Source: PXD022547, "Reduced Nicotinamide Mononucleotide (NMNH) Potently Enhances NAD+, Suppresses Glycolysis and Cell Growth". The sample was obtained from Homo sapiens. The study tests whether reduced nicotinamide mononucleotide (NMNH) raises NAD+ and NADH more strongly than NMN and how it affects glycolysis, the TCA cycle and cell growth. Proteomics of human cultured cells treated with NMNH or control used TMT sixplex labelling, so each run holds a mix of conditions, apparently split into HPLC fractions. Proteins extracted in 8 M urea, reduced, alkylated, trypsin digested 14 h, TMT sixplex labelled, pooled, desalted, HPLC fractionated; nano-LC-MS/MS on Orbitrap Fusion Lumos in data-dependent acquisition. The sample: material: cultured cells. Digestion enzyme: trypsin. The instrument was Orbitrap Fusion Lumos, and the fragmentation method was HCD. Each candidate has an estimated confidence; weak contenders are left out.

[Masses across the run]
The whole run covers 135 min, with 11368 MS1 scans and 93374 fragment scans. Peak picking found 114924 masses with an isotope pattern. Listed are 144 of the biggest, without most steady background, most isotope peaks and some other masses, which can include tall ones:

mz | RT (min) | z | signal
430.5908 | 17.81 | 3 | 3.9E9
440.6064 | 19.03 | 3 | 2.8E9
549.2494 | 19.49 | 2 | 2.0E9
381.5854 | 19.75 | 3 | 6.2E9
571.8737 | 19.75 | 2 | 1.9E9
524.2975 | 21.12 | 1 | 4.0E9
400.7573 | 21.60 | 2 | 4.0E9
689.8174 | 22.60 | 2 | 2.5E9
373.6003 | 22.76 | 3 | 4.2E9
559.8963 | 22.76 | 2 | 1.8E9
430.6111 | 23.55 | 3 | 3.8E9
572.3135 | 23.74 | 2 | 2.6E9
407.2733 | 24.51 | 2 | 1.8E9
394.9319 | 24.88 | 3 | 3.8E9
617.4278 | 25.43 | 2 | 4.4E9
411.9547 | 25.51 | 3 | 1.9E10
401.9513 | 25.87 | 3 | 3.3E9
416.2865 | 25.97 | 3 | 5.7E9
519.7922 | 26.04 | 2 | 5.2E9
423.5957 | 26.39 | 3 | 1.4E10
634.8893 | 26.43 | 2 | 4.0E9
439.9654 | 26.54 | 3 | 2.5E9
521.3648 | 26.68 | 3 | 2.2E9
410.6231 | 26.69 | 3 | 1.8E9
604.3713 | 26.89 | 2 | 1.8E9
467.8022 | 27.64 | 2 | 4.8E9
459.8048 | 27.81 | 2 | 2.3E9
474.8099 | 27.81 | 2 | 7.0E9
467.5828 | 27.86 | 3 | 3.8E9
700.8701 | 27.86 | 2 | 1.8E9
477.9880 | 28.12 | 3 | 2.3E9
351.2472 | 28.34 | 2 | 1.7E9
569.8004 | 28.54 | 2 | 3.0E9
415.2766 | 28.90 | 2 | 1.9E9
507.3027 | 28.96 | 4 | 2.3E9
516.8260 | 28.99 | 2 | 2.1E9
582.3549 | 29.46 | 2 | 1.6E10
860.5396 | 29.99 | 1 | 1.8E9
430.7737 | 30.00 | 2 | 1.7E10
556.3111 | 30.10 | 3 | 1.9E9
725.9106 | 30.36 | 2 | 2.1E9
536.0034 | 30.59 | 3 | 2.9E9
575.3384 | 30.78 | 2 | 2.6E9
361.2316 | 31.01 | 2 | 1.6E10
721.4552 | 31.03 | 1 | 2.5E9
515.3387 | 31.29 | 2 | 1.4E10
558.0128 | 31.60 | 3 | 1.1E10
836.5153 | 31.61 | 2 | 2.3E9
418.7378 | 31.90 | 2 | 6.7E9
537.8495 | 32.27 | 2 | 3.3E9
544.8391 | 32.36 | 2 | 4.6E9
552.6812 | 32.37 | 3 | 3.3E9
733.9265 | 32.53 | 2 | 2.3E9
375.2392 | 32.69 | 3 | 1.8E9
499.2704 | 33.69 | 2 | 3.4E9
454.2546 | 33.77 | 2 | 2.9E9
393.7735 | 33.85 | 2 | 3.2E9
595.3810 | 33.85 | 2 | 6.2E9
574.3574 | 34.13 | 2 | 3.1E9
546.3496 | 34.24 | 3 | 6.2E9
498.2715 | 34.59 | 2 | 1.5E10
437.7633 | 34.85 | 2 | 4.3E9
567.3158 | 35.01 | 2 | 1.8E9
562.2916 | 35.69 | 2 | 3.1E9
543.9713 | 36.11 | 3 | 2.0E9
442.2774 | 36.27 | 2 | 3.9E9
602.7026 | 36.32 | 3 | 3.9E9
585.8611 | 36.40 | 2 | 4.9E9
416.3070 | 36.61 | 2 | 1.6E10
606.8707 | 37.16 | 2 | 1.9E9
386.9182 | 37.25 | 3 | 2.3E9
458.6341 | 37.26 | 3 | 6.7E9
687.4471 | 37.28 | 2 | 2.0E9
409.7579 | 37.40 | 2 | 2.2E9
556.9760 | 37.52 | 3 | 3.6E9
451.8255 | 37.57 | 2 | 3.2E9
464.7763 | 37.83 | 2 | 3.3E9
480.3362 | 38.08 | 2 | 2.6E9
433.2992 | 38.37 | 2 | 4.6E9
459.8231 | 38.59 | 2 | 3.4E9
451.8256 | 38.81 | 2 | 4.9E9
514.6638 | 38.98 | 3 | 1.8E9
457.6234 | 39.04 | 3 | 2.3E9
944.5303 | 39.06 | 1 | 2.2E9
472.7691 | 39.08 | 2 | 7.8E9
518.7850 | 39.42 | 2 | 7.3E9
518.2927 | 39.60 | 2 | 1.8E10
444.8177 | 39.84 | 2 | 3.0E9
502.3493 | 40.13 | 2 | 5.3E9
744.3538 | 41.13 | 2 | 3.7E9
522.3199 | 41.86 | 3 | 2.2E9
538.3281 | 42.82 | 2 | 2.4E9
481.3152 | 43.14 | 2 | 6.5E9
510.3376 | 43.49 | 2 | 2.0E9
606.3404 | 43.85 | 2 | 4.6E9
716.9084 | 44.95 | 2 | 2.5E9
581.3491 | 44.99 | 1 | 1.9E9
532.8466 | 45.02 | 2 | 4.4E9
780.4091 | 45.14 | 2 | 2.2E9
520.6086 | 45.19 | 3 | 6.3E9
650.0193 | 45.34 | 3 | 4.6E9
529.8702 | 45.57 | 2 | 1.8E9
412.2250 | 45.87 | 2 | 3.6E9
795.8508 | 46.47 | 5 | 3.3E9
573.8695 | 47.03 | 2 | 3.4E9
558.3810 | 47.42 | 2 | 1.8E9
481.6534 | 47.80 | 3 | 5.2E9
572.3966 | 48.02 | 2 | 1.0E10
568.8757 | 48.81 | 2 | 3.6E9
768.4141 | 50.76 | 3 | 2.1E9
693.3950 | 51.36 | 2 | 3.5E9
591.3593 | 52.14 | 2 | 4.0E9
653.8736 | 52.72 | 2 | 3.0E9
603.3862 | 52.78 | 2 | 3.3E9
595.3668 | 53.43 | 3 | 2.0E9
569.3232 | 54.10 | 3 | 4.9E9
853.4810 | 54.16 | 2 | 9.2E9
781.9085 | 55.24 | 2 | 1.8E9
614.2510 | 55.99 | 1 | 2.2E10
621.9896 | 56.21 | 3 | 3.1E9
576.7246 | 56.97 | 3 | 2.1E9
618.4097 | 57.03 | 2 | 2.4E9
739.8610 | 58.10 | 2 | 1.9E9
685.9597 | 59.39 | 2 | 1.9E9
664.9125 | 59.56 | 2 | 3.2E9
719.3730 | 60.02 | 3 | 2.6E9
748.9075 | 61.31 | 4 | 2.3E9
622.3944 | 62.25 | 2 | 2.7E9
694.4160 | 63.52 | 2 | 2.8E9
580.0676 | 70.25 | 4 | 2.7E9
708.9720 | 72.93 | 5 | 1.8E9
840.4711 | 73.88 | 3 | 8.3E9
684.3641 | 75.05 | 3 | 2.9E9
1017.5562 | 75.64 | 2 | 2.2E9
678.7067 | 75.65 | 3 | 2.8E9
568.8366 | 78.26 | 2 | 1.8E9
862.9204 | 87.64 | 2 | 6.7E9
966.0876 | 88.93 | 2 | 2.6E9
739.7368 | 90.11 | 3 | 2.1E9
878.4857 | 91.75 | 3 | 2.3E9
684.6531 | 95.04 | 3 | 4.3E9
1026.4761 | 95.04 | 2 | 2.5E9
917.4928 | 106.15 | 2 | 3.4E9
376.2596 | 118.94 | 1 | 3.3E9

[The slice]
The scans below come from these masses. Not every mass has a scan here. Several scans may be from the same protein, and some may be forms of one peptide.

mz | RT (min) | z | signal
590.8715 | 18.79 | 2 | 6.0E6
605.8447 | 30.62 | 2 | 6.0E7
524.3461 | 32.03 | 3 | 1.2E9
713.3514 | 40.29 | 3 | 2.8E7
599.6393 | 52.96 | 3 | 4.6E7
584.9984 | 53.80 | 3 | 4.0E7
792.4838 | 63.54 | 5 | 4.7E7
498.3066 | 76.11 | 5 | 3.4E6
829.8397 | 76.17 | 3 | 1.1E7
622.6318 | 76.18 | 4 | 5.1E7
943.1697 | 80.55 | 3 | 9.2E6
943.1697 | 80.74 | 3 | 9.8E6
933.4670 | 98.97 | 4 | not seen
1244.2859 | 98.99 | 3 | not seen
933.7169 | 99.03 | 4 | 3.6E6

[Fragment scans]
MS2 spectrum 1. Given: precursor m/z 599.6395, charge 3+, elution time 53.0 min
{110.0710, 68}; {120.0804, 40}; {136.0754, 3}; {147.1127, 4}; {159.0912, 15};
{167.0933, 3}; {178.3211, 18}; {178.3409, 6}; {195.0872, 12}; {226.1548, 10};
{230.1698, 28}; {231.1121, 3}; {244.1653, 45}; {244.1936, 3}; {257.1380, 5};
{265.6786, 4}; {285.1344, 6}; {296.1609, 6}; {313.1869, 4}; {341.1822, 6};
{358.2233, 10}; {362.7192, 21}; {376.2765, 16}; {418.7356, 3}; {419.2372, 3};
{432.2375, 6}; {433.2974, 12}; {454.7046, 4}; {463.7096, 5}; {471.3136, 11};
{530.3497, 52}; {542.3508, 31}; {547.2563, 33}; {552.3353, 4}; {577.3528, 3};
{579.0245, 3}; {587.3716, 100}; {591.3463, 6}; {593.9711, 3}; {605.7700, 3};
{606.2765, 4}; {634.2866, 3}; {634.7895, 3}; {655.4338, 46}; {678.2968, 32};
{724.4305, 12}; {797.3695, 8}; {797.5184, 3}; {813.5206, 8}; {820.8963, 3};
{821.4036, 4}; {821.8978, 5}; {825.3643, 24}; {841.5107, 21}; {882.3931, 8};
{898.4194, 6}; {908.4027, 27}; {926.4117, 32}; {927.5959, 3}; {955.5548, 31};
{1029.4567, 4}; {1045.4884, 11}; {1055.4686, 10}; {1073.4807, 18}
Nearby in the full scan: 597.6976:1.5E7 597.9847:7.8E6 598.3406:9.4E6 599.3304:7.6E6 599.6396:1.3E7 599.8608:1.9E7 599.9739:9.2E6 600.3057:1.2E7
Candidates: {"(tmt)-SDDMFTFHGPGK(tmt)": "99%"}
Protein: E3 SUMO-protein ligase RanBP2 (RANBP2, P49792)
Marked peaks: 376.2765: y1 +K(tmt); 433.2974: y2 +G; 530.3497: y3 +P; 265.6786: y3++; 587.3716: y4 +G; 724.4305: y5 +H; 362.7192: y5++; 547.2563: b3 +(tmt)-SDD; 678.2968: b4 +M; 825.3643: b5 +F; 926.4117: b6 +T; 1073.4807: b7 +F; 605.7700: b8++ +H; 634.2866: b9++ +G; 908.4027: b6-H2O; 1055.4686: b7-H2O; 797.3695: a5; 898.4194: a6; 1045.4884: a7; 167.0933: internal-HG-CO; 195.0872: internal-HG; 257.1380: internal-FH-CO; 285.1344: internal-FH; 110.0710: imm(H); 120.0804: imm(F); 230.1698: cleaved tag; 606.2765: b8++ M+1; 634.7895: b9++ M+1

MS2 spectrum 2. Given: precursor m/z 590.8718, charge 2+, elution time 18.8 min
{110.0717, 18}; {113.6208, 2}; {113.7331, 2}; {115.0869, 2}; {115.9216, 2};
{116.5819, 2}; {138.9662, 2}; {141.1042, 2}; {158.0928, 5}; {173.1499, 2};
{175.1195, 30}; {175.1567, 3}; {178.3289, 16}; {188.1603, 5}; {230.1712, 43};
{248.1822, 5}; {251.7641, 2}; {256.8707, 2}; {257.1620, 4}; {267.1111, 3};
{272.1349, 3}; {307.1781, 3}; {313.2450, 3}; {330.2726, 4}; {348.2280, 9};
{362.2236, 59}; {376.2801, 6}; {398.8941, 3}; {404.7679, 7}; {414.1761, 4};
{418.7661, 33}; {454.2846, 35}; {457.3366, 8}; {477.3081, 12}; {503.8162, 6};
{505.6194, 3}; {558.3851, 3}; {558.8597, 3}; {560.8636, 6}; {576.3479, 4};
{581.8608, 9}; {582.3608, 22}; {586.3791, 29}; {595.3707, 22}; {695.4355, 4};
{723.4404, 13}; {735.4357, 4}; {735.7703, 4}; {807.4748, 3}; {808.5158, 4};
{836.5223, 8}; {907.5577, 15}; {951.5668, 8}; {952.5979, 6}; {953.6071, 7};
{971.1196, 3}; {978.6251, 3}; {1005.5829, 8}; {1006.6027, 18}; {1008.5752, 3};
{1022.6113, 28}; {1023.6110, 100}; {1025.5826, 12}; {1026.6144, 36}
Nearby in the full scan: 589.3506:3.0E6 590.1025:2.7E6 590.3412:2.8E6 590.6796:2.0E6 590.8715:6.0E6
Candidates: {"(tmt)-KVEHLAVR": "35%", "K(tmt)VEHLAVR": "15%"}
The fragments leave the site open.
Protein: E3 SUMO-protein ligase RanBP2 (RANBP2, P49792) (or a close relative), if the peptide is right
Marked peaks for the leading candidate: 175.1195: y1 +R; 595.3707: y5; 457.3366: b2 +(tmt)-KV; 586.3791: b3 +E; 723.4404: b4 +H; 362.2236: b4++; 836.5223: b5 +L; 418.7661: b5++; 907.5577: b6 +A; 454.2846: b6++; 503.8162: b7++ +V; 158.0928: y1-NH3; 257.1620: y2-NH3; 330.2726: a1; 558.3851: a3; 582.3608: prec-NH3++; 267.1111: internal-EH; 110.0717: imm(H); 230.1712: cleaved tag

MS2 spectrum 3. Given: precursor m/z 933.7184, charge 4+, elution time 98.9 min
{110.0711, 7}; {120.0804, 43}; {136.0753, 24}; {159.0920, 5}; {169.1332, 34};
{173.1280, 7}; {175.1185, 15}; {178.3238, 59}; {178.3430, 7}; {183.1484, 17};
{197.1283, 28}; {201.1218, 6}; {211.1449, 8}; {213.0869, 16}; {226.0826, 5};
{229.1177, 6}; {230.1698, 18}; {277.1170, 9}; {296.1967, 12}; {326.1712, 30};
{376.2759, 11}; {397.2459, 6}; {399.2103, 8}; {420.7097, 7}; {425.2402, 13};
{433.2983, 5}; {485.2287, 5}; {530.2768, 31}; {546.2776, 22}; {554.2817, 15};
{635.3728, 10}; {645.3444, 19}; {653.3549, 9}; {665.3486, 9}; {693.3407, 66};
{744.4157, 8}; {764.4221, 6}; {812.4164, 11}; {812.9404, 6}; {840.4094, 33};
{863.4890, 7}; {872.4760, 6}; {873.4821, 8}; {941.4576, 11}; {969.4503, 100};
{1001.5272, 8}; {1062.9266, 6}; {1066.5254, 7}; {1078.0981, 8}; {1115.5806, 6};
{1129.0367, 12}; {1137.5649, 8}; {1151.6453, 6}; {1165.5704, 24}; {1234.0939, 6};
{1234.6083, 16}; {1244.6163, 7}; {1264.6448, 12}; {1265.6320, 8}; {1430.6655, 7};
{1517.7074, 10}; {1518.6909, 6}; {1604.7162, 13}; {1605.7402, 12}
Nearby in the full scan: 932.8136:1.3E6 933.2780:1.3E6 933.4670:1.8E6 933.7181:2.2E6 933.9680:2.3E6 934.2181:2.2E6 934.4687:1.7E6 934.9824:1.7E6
Candidates: {"(tmt)-DGQYFEPVVPLPDLVEVSSGEENEQVVFSHR picked at isotope +1": "99%"}
Protein: E3 SUMO-protein ligase RanBP2 (RANBP2, P49792) (or a close relative)
Marked peaks: 175.1185: y1 +R; 399.2103: y3 +SH; 546.2776: y4 +F; 645.3444: y5 +V; 744.4157: y6 +V; 872.4760: y7 +Q; 1001.5272: y8 +E; 1244.6163: y10 +EN; 1430.6655: y12 +GE; 1517.7074: y13 +S; 1604.7162: y14 +S; 1129.0367: y20++; 1234.0939: y22++ +PL; 530.2768: b3 +(tmt)-DGQ; 693.3407: b4 +Y; 840.4094: b5 +F; 969.4503: b6 +E; 1165.5704: b8 +PV; 1264.6448: b9 +V; 665.3486: a4; 812.4164: a5; 941.4576: a6; 169.1332: internal-PV-CO; 183.1484: internal-PL-CO; 197.1283: internal-PV; 201.1218: internal-DL-CO; 211.1449: internal-PL; 213.0869: internal-PD; 229.1177: internal-DL; 277.1170: internal-FE; 296.1967: internal-PVV; 326.1712: internal-EPV; 425.2402: internal-EPVV; 554.2817: internal-PDLVE; 635.3728: internal-PLPDLV; 653.3549: internal-PDLVEV; 110.0711: imm(H); 120.0804: imm(F); 136.0753: imm(Y); 230.1698: cleaved tag; 873.4821: y7 M+1

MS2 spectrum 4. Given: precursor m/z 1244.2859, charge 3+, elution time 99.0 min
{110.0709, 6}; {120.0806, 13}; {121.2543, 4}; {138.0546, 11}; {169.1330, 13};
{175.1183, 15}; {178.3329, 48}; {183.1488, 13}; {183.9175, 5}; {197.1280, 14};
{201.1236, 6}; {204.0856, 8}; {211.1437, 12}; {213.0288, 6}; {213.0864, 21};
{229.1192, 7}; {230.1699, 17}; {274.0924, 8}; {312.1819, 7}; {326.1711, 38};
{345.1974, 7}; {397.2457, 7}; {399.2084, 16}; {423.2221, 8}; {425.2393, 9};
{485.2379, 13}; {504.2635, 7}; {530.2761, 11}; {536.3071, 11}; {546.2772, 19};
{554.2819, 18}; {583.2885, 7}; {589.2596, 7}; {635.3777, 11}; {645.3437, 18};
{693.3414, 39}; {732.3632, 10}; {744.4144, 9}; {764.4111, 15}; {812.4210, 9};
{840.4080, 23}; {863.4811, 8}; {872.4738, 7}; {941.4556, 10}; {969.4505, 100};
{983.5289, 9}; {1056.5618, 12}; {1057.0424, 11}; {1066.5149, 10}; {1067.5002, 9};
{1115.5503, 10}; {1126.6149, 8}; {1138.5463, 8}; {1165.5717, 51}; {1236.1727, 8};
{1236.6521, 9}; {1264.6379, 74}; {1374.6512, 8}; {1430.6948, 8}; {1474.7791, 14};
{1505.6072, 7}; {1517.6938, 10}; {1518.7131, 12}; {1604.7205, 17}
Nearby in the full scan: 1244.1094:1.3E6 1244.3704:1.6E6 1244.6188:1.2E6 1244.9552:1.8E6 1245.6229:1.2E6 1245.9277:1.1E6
Candidates: {"(tmt)-DGQYFEPVVPLPDLVEVSSGEENEQVVFSHR": "99%"}
Protein: E3 SUMO-protein ligase RanBP2 (RANBP2, P49792) (or a close relative)
Marked peaks: 175.1183: y1 +R; 312.1819: y2 +H; 399.2084: y3 +S; 546.2772: y4 +F; 645.3437: y5 +V; 744.4144: y6 +V; 872.4738: y7 +Q; 1115.5503: y9 +NE; 1517.6938: y13; 1604.7205: y14 +S; 345.1974: b1 +(tmt)-D; 530.2761: b3 +GQ; 693.3414: b4 +Y; 840.4080: b5 +F; 969.4505: b6 +E; 1066.5149: b7 +P; 1165.5717: b8 +V; 1264.6379: b9 +V; 1474.7791: b11 +PL; 941.4556: a6; 1236.6521: a9; 169.1330: internal-PV-CO; 183.1488: internal-PL-CO; 197.1280: internal-PV; 201.1236: internal-DL-CO; 211.1437: internal-PL; 213.0864: internal-PD; 229.1192: internal-DL; 326.1711: internal-EPV; 423.2221: internal-PLPD; 425.2393: internal-EPVV; 536.3071: internal-PLPDL; 554.2819: internal-PDLVE; 635.3777: internal-PLPDLV; 110.0709: imm(H); 120.0806: imm(F); 230.1699: cleaved tag

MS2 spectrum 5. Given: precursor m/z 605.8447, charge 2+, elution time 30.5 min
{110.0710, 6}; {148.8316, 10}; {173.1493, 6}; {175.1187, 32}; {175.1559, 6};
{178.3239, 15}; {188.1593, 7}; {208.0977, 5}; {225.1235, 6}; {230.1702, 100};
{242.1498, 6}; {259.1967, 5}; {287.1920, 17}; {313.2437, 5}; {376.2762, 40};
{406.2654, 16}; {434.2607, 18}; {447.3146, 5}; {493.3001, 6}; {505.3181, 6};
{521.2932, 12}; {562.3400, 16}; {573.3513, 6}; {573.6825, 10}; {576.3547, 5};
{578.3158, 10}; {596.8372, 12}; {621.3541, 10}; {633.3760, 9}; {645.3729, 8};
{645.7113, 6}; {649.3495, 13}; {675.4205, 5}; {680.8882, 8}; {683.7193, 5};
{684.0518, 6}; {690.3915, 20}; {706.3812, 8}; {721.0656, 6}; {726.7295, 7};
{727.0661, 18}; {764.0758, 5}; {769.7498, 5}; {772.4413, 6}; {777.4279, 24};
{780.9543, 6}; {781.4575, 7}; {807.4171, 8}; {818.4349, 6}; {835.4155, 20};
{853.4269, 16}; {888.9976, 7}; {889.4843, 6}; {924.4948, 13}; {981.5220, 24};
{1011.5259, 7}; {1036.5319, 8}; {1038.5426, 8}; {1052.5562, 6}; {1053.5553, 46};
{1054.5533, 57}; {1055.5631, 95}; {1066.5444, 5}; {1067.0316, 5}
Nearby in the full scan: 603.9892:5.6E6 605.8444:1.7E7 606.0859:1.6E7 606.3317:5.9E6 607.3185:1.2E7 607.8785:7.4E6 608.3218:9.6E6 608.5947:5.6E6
Candidates: {"(tmt)-GFSGAGEK(tmt)": "99%"}
Protein: E3 SUMO-protein ligase RanBP2 (RANBP2, P49792) (or a close relative)
Marked peaks: 376.2762: y1 +K(tmt); 505.3181: y2 +E; 562.3400: y3 +G; 633.3760: y4 +A; 690.3915: y5 +G; 777.4279: y6 +S; 924.4948: y7 +F; 287.1920: b1 +(tmt)-G; 434.2607: b2 +F; 521.2932: b3 +S; 578.3158: b4 +G; 649.3495: b5 +A; 706.3812: b6 +G; 835.4155: b7 +E; 259.1967: a1; 406.2654: a2; 493.3001: a3; 621.3541: a5; 807.4171: a7; 596.8372: prec-H2O++; 230.1702: cleaved tag

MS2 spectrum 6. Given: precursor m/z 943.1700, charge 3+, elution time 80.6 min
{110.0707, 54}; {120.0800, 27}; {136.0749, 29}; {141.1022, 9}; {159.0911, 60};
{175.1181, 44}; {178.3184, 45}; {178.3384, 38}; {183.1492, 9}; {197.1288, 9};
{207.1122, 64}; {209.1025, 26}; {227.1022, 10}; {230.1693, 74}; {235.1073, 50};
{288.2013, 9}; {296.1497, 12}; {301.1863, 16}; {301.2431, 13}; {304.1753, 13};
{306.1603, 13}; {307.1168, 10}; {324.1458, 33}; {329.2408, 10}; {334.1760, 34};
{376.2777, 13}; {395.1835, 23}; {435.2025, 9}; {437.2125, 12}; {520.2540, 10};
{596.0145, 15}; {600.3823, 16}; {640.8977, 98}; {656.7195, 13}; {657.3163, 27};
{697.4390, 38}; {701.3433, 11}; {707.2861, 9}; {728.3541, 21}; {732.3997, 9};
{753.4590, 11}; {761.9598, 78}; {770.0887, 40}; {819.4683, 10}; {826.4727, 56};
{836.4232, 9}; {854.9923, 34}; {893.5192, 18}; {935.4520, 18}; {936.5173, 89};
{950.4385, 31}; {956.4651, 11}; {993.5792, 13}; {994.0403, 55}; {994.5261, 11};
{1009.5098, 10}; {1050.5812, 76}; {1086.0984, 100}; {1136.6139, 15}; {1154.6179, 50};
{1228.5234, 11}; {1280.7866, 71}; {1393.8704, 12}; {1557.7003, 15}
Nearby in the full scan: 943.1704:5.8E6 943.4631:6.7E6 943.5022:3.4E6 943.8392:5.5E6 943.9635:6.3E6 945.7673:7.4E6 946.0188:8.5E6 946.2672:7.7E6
Candidates: {"SFVWHALDYADELPK(tmt)PEQLAIR": "99%"}
Protein: E3 SUMO-protein ligase RanBP2 (RANBP2, P49792)
Marked peaks: 175.1181: y1 +R; 288.2013: y2 +I; 600.3823: y5 +QLA; 826.4727: y7 +PE; 1280.7866: y9 +PK(tmt); 640.8977: y9++; 1393.8704: y10 +L; 697.4390: y10++; 761.9598: y11++ +E; 819.4683: y12++ +D; 854.9923: y13++ +A; 936.5173: y14++ +Y; 994.0403: y15++ +D; 1050.5812: y16++ +L; 1086.0984: y17++ +A; 1154.6179: y18++ +H; 235.1073: b2 +SF; 334.1760: b3 +V; 520.2540: b4 +W; 657.3163: b5 +H; 728.3541: b6 +A; 956.4651: b8 +LD; 207.1122: a2; 209.1025: internal-HA; 227.1022: internal-PE; 296.1497: internal-WH-CO; 324.1458: internal-WH; 395.1835: internal-WHA; 437.2125: internal-HALD; 110.0707: imm(H); 120.0800: imm(F); 136.0749: imm(Y); 159.0911: imm(W); 230.1693: cleaved tag

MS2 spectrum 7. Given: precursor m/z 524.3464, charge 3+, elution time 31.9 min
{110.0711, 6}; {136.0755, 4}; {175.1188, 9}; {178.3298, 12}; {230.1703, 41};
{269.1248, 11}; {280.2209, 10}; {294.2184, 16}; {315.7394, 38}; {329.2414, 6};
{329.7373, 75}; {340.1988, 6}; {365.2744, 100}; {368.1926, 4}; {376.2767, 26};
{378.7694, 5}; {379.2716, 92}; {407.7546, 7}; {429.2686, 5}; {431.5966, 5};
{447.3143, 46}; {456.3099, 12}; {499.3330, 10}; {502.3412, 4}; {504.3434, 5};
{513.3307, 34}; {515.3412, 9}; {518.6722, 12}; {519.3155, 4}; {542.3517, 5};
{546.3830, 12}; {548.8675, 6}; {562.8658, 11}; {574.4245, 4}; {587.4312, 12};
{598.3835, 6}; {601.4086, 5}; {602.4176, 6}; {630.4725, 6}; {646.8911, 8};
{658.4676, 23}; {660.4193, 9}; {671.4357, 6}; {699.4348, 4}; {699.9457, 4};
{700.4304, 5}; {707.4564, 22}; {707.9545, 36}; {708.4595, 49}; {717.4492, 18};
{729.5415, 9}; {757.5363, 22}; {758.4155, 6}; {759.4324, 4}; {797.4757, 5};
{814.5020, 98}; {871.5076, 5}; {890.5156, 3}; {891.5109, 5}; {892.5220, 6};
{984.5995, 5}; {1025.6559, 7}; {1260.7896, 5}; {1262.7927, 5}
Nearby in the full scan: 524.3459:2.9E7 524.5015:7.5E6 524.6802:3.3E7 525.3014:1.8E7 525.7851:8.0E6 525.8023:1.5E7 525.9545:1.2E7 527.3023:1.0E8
Candidates: {"(tmt)-K(tmt)AVPGNVAK(tmt)": "99%"}
Protein: E3 SUMO-protein ligase RanBP2 (RANBP2, P49792)
Marked peaks: 376.2767: y1 +K(tmt); 447.3143: y2 +A; 546.3830: y3 +V; 717.4492: y5 +GN; 814.5020: y6 +P; 407.7546: y6++; 984.5995: y8 +AV; 587.4312: b1 +(tmt)-K(tmt); 294.2184: b1++; 658.4676: b2 +A; 329.7373: b2++; 757.5363: b3 +V; 379.2716: b3++; 456.3099: b5++ +PG; 1025.6559: b6 +N; 513.3307: b6++; 562.8658: b7++ +V; 598.3835: b8++ +A; 797.4757: y6-NH3; 630.4725: a2; 729.5415: a3; 518.6722: prec-NH3+++; 269.1248: internal-PGN; 368.1926: internal-VPGN; 230.1703: cleaved tag

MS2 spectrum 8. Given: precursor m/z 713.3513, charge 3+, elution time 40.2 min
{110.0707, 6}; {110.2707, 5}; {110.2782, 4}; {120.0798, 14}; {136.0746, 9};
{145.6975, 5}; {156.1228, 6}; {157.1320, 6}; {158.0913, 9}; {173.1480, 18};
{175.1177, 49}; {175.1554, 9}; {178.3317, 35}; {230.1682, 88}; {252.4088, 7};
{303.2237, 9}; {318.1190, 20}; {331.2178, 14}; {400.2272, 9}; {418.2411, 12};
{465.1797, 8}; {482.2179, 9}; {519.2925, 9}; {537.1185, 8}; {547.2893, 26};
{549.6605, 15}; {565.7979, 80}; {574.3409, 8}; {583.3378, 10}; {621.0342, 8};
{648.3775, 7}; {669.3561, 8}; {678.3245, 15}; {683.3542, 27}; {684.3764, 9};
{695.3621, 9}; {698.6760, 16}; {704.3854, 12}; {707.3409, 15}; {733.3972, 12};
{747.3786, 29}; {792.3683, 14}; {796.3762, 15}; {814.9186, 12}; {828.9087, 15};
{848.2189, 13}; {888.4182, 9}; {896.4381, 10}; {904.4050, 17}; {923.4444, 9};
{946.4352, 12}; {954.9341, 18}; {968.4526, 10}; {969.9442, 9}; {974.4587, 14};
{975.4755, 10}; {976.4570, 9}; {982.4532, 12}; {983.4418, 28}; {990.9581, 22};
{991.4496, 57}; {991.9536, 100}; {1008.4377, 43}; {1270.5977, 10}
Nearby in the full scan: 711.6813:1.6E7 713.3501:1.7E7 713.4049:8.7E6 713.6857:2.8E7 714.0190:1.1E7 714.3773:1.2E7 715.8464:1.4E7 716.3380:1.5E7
Candidates: {"(tmt)-TSEMNTDK(tmt)QYFC(cam)R": "99%"}
Protein: 60S ribosomal export protein NMD3 (NMD3, Q96D46)
Marked peaks: 175.1177: y1 +R; 482.2179: y3 +FC(cam); 565.7979: y6++ +K(tmt)QY; 796.3762: y10++; 904.4050: y12++ +SE; 331.2178: b1 +(tmt)-T; 418.2411: b2 +S; 547.2893: b3 +E; 678.3245: b4 +M; 792.3683: b5 +N; 1008.4377: b7 +TD; 683.3542: b8++ +K(tmt); 747.3786: b9++ +Q; 828.9087: b10++ +Y; 982.4532: b12++ +FC(cam); 158.0913: y1-NH3; 318.1190: y2-NH3; 465.1797: y3-NH3; 303.2237: a1; 519.2925: a3; 707.3409: prec-H2O+++; 120.0798: imm(F); 136.0746: imm(Y); 230.1682: cleaved tag

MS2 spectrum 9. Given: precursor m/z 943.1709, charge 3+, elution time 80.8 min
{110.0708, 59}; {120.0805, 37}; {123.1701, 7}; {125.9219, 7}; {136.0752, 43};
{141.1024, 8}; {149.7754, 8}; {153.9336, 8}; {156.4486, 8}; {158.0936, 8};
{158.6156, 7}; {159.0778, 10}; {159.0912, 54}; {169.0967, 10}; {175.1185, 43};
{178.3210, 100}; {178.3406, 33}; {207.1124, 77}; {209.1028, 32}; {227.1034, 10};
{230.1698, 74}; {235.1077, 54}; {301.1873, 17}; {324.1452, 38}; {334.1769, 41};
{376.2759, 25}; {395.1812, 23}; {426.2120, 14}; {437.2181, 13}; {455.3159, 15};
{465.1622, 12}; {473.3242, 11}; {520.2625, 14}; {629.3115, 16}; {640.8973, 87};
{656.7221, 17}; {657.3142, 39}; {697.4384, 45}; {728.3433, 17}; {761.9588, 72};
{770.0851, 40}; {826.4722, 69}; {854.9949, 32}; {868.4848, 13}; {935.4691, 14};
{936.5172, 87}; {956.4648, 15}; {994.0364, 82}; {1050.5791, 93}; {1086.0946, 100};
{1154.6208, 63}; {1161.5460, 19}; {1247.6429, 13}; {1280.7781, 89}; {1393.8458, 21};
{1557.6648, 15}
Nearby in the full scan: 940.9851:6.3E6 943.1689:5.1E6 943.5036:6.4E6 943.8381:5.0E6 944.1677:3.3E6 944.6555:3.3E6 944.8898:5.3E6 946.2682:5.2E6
The same precursor as scan 6 and at about the same time. Shared peaks include scan 6's y10++, y11++, y13++, y14++, y15++, y16++, y17++ and y18++.
Candidates: {"SFVWHALDYADELPK(tmt)PEQLAIR": "99%"}
Protein: E3 SUMO-protein ligase RanBP2 (RANBP2, P49792)
Marked peaks: 175.1185: y1 +R; 826.4722: y7; 1280.7781: y9 +PK(tmt); 640.8973: y9++; 1393.8458: y10 +L; 697.4384: y10++; 761.9588: y11++ +E; 854.9949: y13++ +AD; 936.5172: y14++ +Y; 994.0364: y15++ +D; 1050.5791: y16++ +L; 1086.0946: y17++ +A; 1154.6208: y18++ +H; 235.1077: b2 +SF; 334.1769: b3 +V; 520.2625: b4 +W; 657.3142: b5 +H; 728.3433: b6 +A; 956.4648: b8 +LD; 158.0936: y1-NH3; 207.1124: a2; 209.1028: internal-HA; 227.1034: internal-PE; 324.1452: internal-WH; 395.1812: internal-WHA; 455.3159: internal-PK(tmt); 465.1622: internal-DYAD; 110.0708: imm(H); 120.0805: imm(F); 136.0752: imm(Y); 159.0912: imm(W); 230.1698: cleaved tag

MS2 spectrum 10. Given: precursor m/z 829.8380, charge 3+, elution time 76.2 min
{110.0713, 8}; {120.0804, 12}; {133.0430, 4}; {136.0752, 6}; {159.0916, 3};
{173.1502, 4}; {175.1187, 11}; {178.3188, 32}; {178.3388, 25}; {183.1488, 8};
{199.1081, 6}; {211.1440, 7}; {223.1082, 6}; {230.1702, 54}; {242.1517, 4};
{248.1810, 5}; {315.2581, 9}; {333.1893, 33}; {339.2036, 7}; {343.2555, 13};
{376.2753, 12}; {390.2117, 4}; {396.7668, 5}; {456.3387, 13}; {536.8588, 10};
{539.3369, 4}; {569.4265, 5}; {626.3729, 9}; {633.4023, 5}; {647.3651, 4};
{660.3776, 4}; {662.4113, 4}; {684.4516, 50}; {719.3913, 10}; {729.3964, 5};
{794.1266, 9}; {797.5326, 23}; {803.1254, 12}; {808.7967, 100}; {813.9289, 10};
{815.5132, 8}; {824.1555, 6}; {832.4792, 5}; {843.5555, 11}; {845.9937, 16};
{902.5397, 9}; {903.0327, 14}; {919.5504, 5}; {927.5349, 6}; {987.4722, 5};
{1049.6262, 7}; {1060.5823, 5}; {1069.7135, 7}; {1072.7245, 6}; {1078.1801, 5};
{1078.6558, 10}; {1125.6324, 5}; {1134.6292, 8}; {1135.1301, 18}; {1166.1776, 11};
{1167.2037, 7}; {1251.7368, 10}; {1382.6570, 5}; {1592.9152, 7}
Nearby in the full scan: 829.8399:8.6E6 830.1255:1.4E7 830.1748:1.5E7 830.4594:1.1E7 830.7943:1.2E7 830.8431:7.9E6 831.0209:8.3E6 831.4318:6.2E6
Candidates: {"(tmt)-LLLDIPLQTPHK(tmt)LVDTGR": "99%"}
Protein: E3 SUMO-protein ligase RanBP2 (RANBP2, P49792) (or a close relative)
Marked peaks: 175.1187: y1 +R; 333.1893: y3 +TG; 660.3776: y6 +LVD; 1251.7368: y9 +PHK(tmt); 626.3729: y9++; 845.9937: y13++; 902.5397: y14++ +I; 343.2555: b1 +(tmt)-L; 456.3387: b2 +L; 569.4265: b3 +L; 684.4516: b4 +D; 797.5326: b5 +I; 1078.1801: b15++; 315.2581: a1; 824.1555: prec-NH3+++; 339.2036: internal-PLQ; 110.0713: imm(H); 230.1702: cleaved tag

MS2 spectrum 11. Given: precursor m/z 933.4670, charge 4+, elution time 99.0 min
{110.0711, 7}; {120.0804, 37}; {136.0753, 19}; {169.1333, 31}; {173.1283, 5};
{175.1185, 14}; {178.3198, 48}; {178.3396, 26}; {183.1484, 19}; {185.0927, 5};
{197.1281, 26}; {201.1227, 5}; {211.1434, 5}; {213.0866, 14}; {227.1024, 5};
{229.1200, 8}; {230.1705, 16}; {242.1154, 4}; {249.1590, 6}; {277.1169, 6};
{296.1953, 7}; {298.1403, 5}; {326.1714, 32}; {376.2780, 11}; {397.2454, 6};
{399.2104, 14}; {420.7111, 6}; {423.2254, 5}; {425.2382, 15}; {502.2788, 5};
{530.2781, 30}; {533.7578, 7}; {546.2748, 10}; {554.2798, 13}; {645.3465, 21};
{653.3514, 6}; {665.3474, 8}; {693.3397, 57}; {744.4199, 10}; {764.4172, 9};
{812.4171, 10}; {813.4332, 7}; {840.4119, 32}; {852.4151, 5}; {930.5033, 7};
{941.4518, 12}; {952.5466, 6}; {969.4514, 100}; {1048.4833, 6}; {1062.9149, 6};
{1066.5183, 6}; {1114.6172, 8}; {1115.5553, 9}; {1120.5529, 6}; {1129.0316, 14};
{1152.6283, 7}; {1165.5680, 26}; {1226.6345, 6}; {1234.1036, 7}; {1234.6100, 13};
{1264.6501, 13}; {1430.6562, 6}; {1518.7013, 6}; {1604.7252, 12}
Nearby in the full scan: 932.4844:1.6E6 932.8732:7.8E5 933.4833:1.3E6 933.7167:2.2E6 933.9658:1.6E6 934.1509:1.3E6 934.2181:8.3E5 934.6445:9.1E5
The same neutral mass as scan 4, in a different charge state and at about the same time. Shared peaks include scan 4's b9, y1, y3, y4, y5, y6, y9 and y14.
Candidates: {"(tmt)-DGQYFEPVVPLPDLVEVSSGEENEQVVFSHR": "99%"}
Protein: E3 SUMO-protein ligase RanBP2 (RANBP2, P49792) (or a close relative)
Marked peaks: 175.1185: y1 +R; 399.2104: y3 +SH; 546.2748: y4 +F; 645.3465: y5 +V; 744.4199: y6 +V; 1115.5553: y9 +NEQ; 1430.6562: y12 +GEE; 1604.7252: y14 +SS; 852.4151: y15++ +V; 1129.0316: y20++; 1234.1036: y22++ +PL; 530.2781: b3 +(tmt)-DGQ; 693.3397: b4 +Y; 840.4119: b5 +F; 969.4514: b6 +E; 1066.5183: b7 +P; 1165.5680: b8 +V; 1264.6501: b9 +V; 1048.4833: b7-H2O; 502.2788: a3; 665.3474: a4; 812.4171: a5; 941.4518: a6; 169.1333: internal-PV-CO; 183.1484: internal-PL-CO; 185.0927: internal-PD-CO; 197.1281: internal-PV; 201.1227: internal-DL-CO; 211.1434: internal-PL; 213.0866: internal-PD; 227.1024: internal-EP; 229.1200: internal-DL; 277.1169: internal-FE; 296.1953: internal-PVV; 326.1714: internal-EPV; 423.2254: internal-PLPD; 425.2382: internal-EPVV; 554.2798: internal-PDLVE; 653.3514: internal-PDLVEV; 110.0711: imm(H); 120.0804: imm(F); 136.0753: imm(Y); 230.1705: cleaved tag; 1234.6100: y22++ M+1

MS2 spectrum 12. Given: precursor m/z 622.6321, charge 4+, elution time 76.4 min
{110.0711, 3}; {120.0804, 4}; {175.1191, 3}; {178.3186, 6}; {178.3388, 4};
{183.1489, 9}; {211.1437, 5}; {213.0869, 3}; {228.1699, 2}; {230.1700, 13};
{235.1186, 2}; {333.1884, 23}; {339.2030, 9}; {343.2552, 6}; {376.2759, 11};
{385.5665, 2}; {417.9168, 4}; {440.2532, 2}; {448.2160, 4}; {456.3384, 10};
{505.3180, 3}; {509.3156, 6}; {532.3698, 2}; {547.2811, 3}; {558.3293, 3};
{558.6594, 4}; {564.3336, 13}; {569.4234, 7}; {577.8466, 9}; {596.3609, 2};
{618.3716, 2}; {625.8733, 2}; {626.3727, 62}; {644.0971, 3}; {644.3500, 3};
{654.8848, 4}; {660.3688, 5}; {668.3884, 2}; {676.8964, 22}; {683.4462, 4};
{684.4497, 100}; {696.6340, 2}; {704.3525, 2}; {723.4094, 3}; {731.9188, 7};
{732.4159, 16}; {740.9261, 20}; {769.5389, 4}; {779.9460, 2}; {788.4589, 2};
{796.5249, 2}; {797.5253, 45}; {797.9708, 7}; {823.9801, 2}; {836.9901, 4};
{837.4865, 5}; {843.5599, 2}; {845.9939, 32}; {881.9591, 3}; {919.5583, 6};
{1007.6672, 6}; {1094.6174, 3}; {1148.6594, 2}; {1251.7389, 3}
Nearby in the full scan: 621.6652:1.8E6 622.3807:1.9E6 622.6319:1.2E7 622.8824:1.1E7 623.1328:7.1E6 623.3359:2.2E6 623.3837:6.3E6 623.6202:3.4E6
The same neutral mass as scan 10, at another charge and at about the same time. The peaks in common include scan 10's b3, b4, y1, y3, y6, y9, y9++ and y13++.
Candidates: {"(tmt)-LLLDIPLQTPHK(tmt)LVDTGR": "99%"}
Protein: E3 SUMO-protein ligase RanBP2 (RANBP2, P49792) (or a close relative)
Marked peaks: 175.1191: y1 +R; 333.1884: y3 +TG; 448.2160: y4 +D; 547.2811: y5 +V; 660.3688: y6 +L; 509.3156: y7++ +K(tmt); 577.8466: y8++ +H; 385.5665: y8+++; 1251.7389: y9 +P; 626.3727: y9++; 417.9168: y9+++; 676.8964: y10++ +T; 740.9261: y11++ +Q; 845.9939: y13++ +PL; 564.3336: y13+++; 343.2552: b1 +(tmt)-L; 456.3384: b2 +L; 569.4234: b3 +L; 684.4497: b4 +D; 1007.6672: b7 +IPL; 668.3884: y10-NH3++; 731.9188: y11-H2O++; 732.4159: y11-NH3++; 788.4589: y12-H2O++; 836.9901: y13-H2O++; 837.4865: y13-NH3++; 618.3716: prec-NH3++++; 183.1489: internal-IP-CO; 211.1437: internal-IP; 235.1186: internal-PH; 339.2030: internal-PLQ; 440.2532: internal-PLQT; 919.5583: internal-PHK(tmt)LVD; 110.0711: imm(H); 230.1700: cleaved tag

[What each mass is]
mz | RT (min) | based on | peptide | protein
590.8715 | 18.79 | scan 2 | (tmt)-KVEHLAVR (only a guess) | RANBP2 (or a close relative), if the peptide is right
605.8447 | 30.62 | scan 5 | (tmt)-GFSGAGEK(tmt) | RANBP2 (or a close relative)
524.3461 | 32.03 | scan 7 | (tmt)-K(tmt)AVPGNVAK(tmt) | RANBP2
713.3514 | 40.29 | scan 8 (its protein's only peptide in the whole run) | (tmt)-TSEMNTDK(tmt)QYFC(cam)R | NMD3 (rests on one peptide)
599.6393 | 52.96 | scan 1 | (tmt)-SDDMFTFHGPGK(tmt) | RANBP2
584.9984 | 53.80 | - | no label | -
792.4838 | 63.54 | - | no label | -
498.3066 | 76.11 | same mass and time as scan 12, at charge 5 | (tmt)-LLLDIPLQTPHK(tmt)LVDTGR | RANBP2 (or a close relative)
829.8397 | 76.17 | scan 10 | (tmt)-LLLDIPLQTPHK(tmt)LVDTGR | RANBP2 (or a close relative)
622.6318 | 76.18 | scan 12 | (tmt)-LLLDIPLQTPHK(tmt)LVDTGR | RANBP2 (or a close relative)
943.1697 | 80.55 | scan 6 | SFVWHALDYADELPK(tmt)PEQLAIR | RANBP2
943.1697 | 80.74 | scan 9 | SFVWHALDYADELPK(tmt)PEQLAIR | RANBP2
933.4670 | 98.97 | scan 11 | (tmt)-DGQYFEPVVPLPDLVEVSSGEENEQVVFSHR | RANBP2 (or a close relative)
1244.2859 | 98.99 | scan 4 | (tmt)-DGQYFEPVVPLPDLVEVSSGEENEQVVFSHR | RANBP2 (or a close relative)
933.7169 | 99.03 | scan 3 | (tmt)-DGQYFEPVVPLPDLVEVSSGEENEQVVFSHR picked at isotope +1 | RANBP2 (or a close relative)

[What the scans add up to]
- Scans 1, 3, 4, 5, 6, 7, 9, 10, 11 and 12: 6 peptides of E3 SUMO-protein ligase RanBP2 (RANBP2, P49792). These scans cover residues 542-550, 1128-1139, 1263-1284, 1970-1977, 2145-2162 and 2306-2336 of its 3224 residues. 3 of the peptides could also come from a close relative. Scan 2 may belong here too.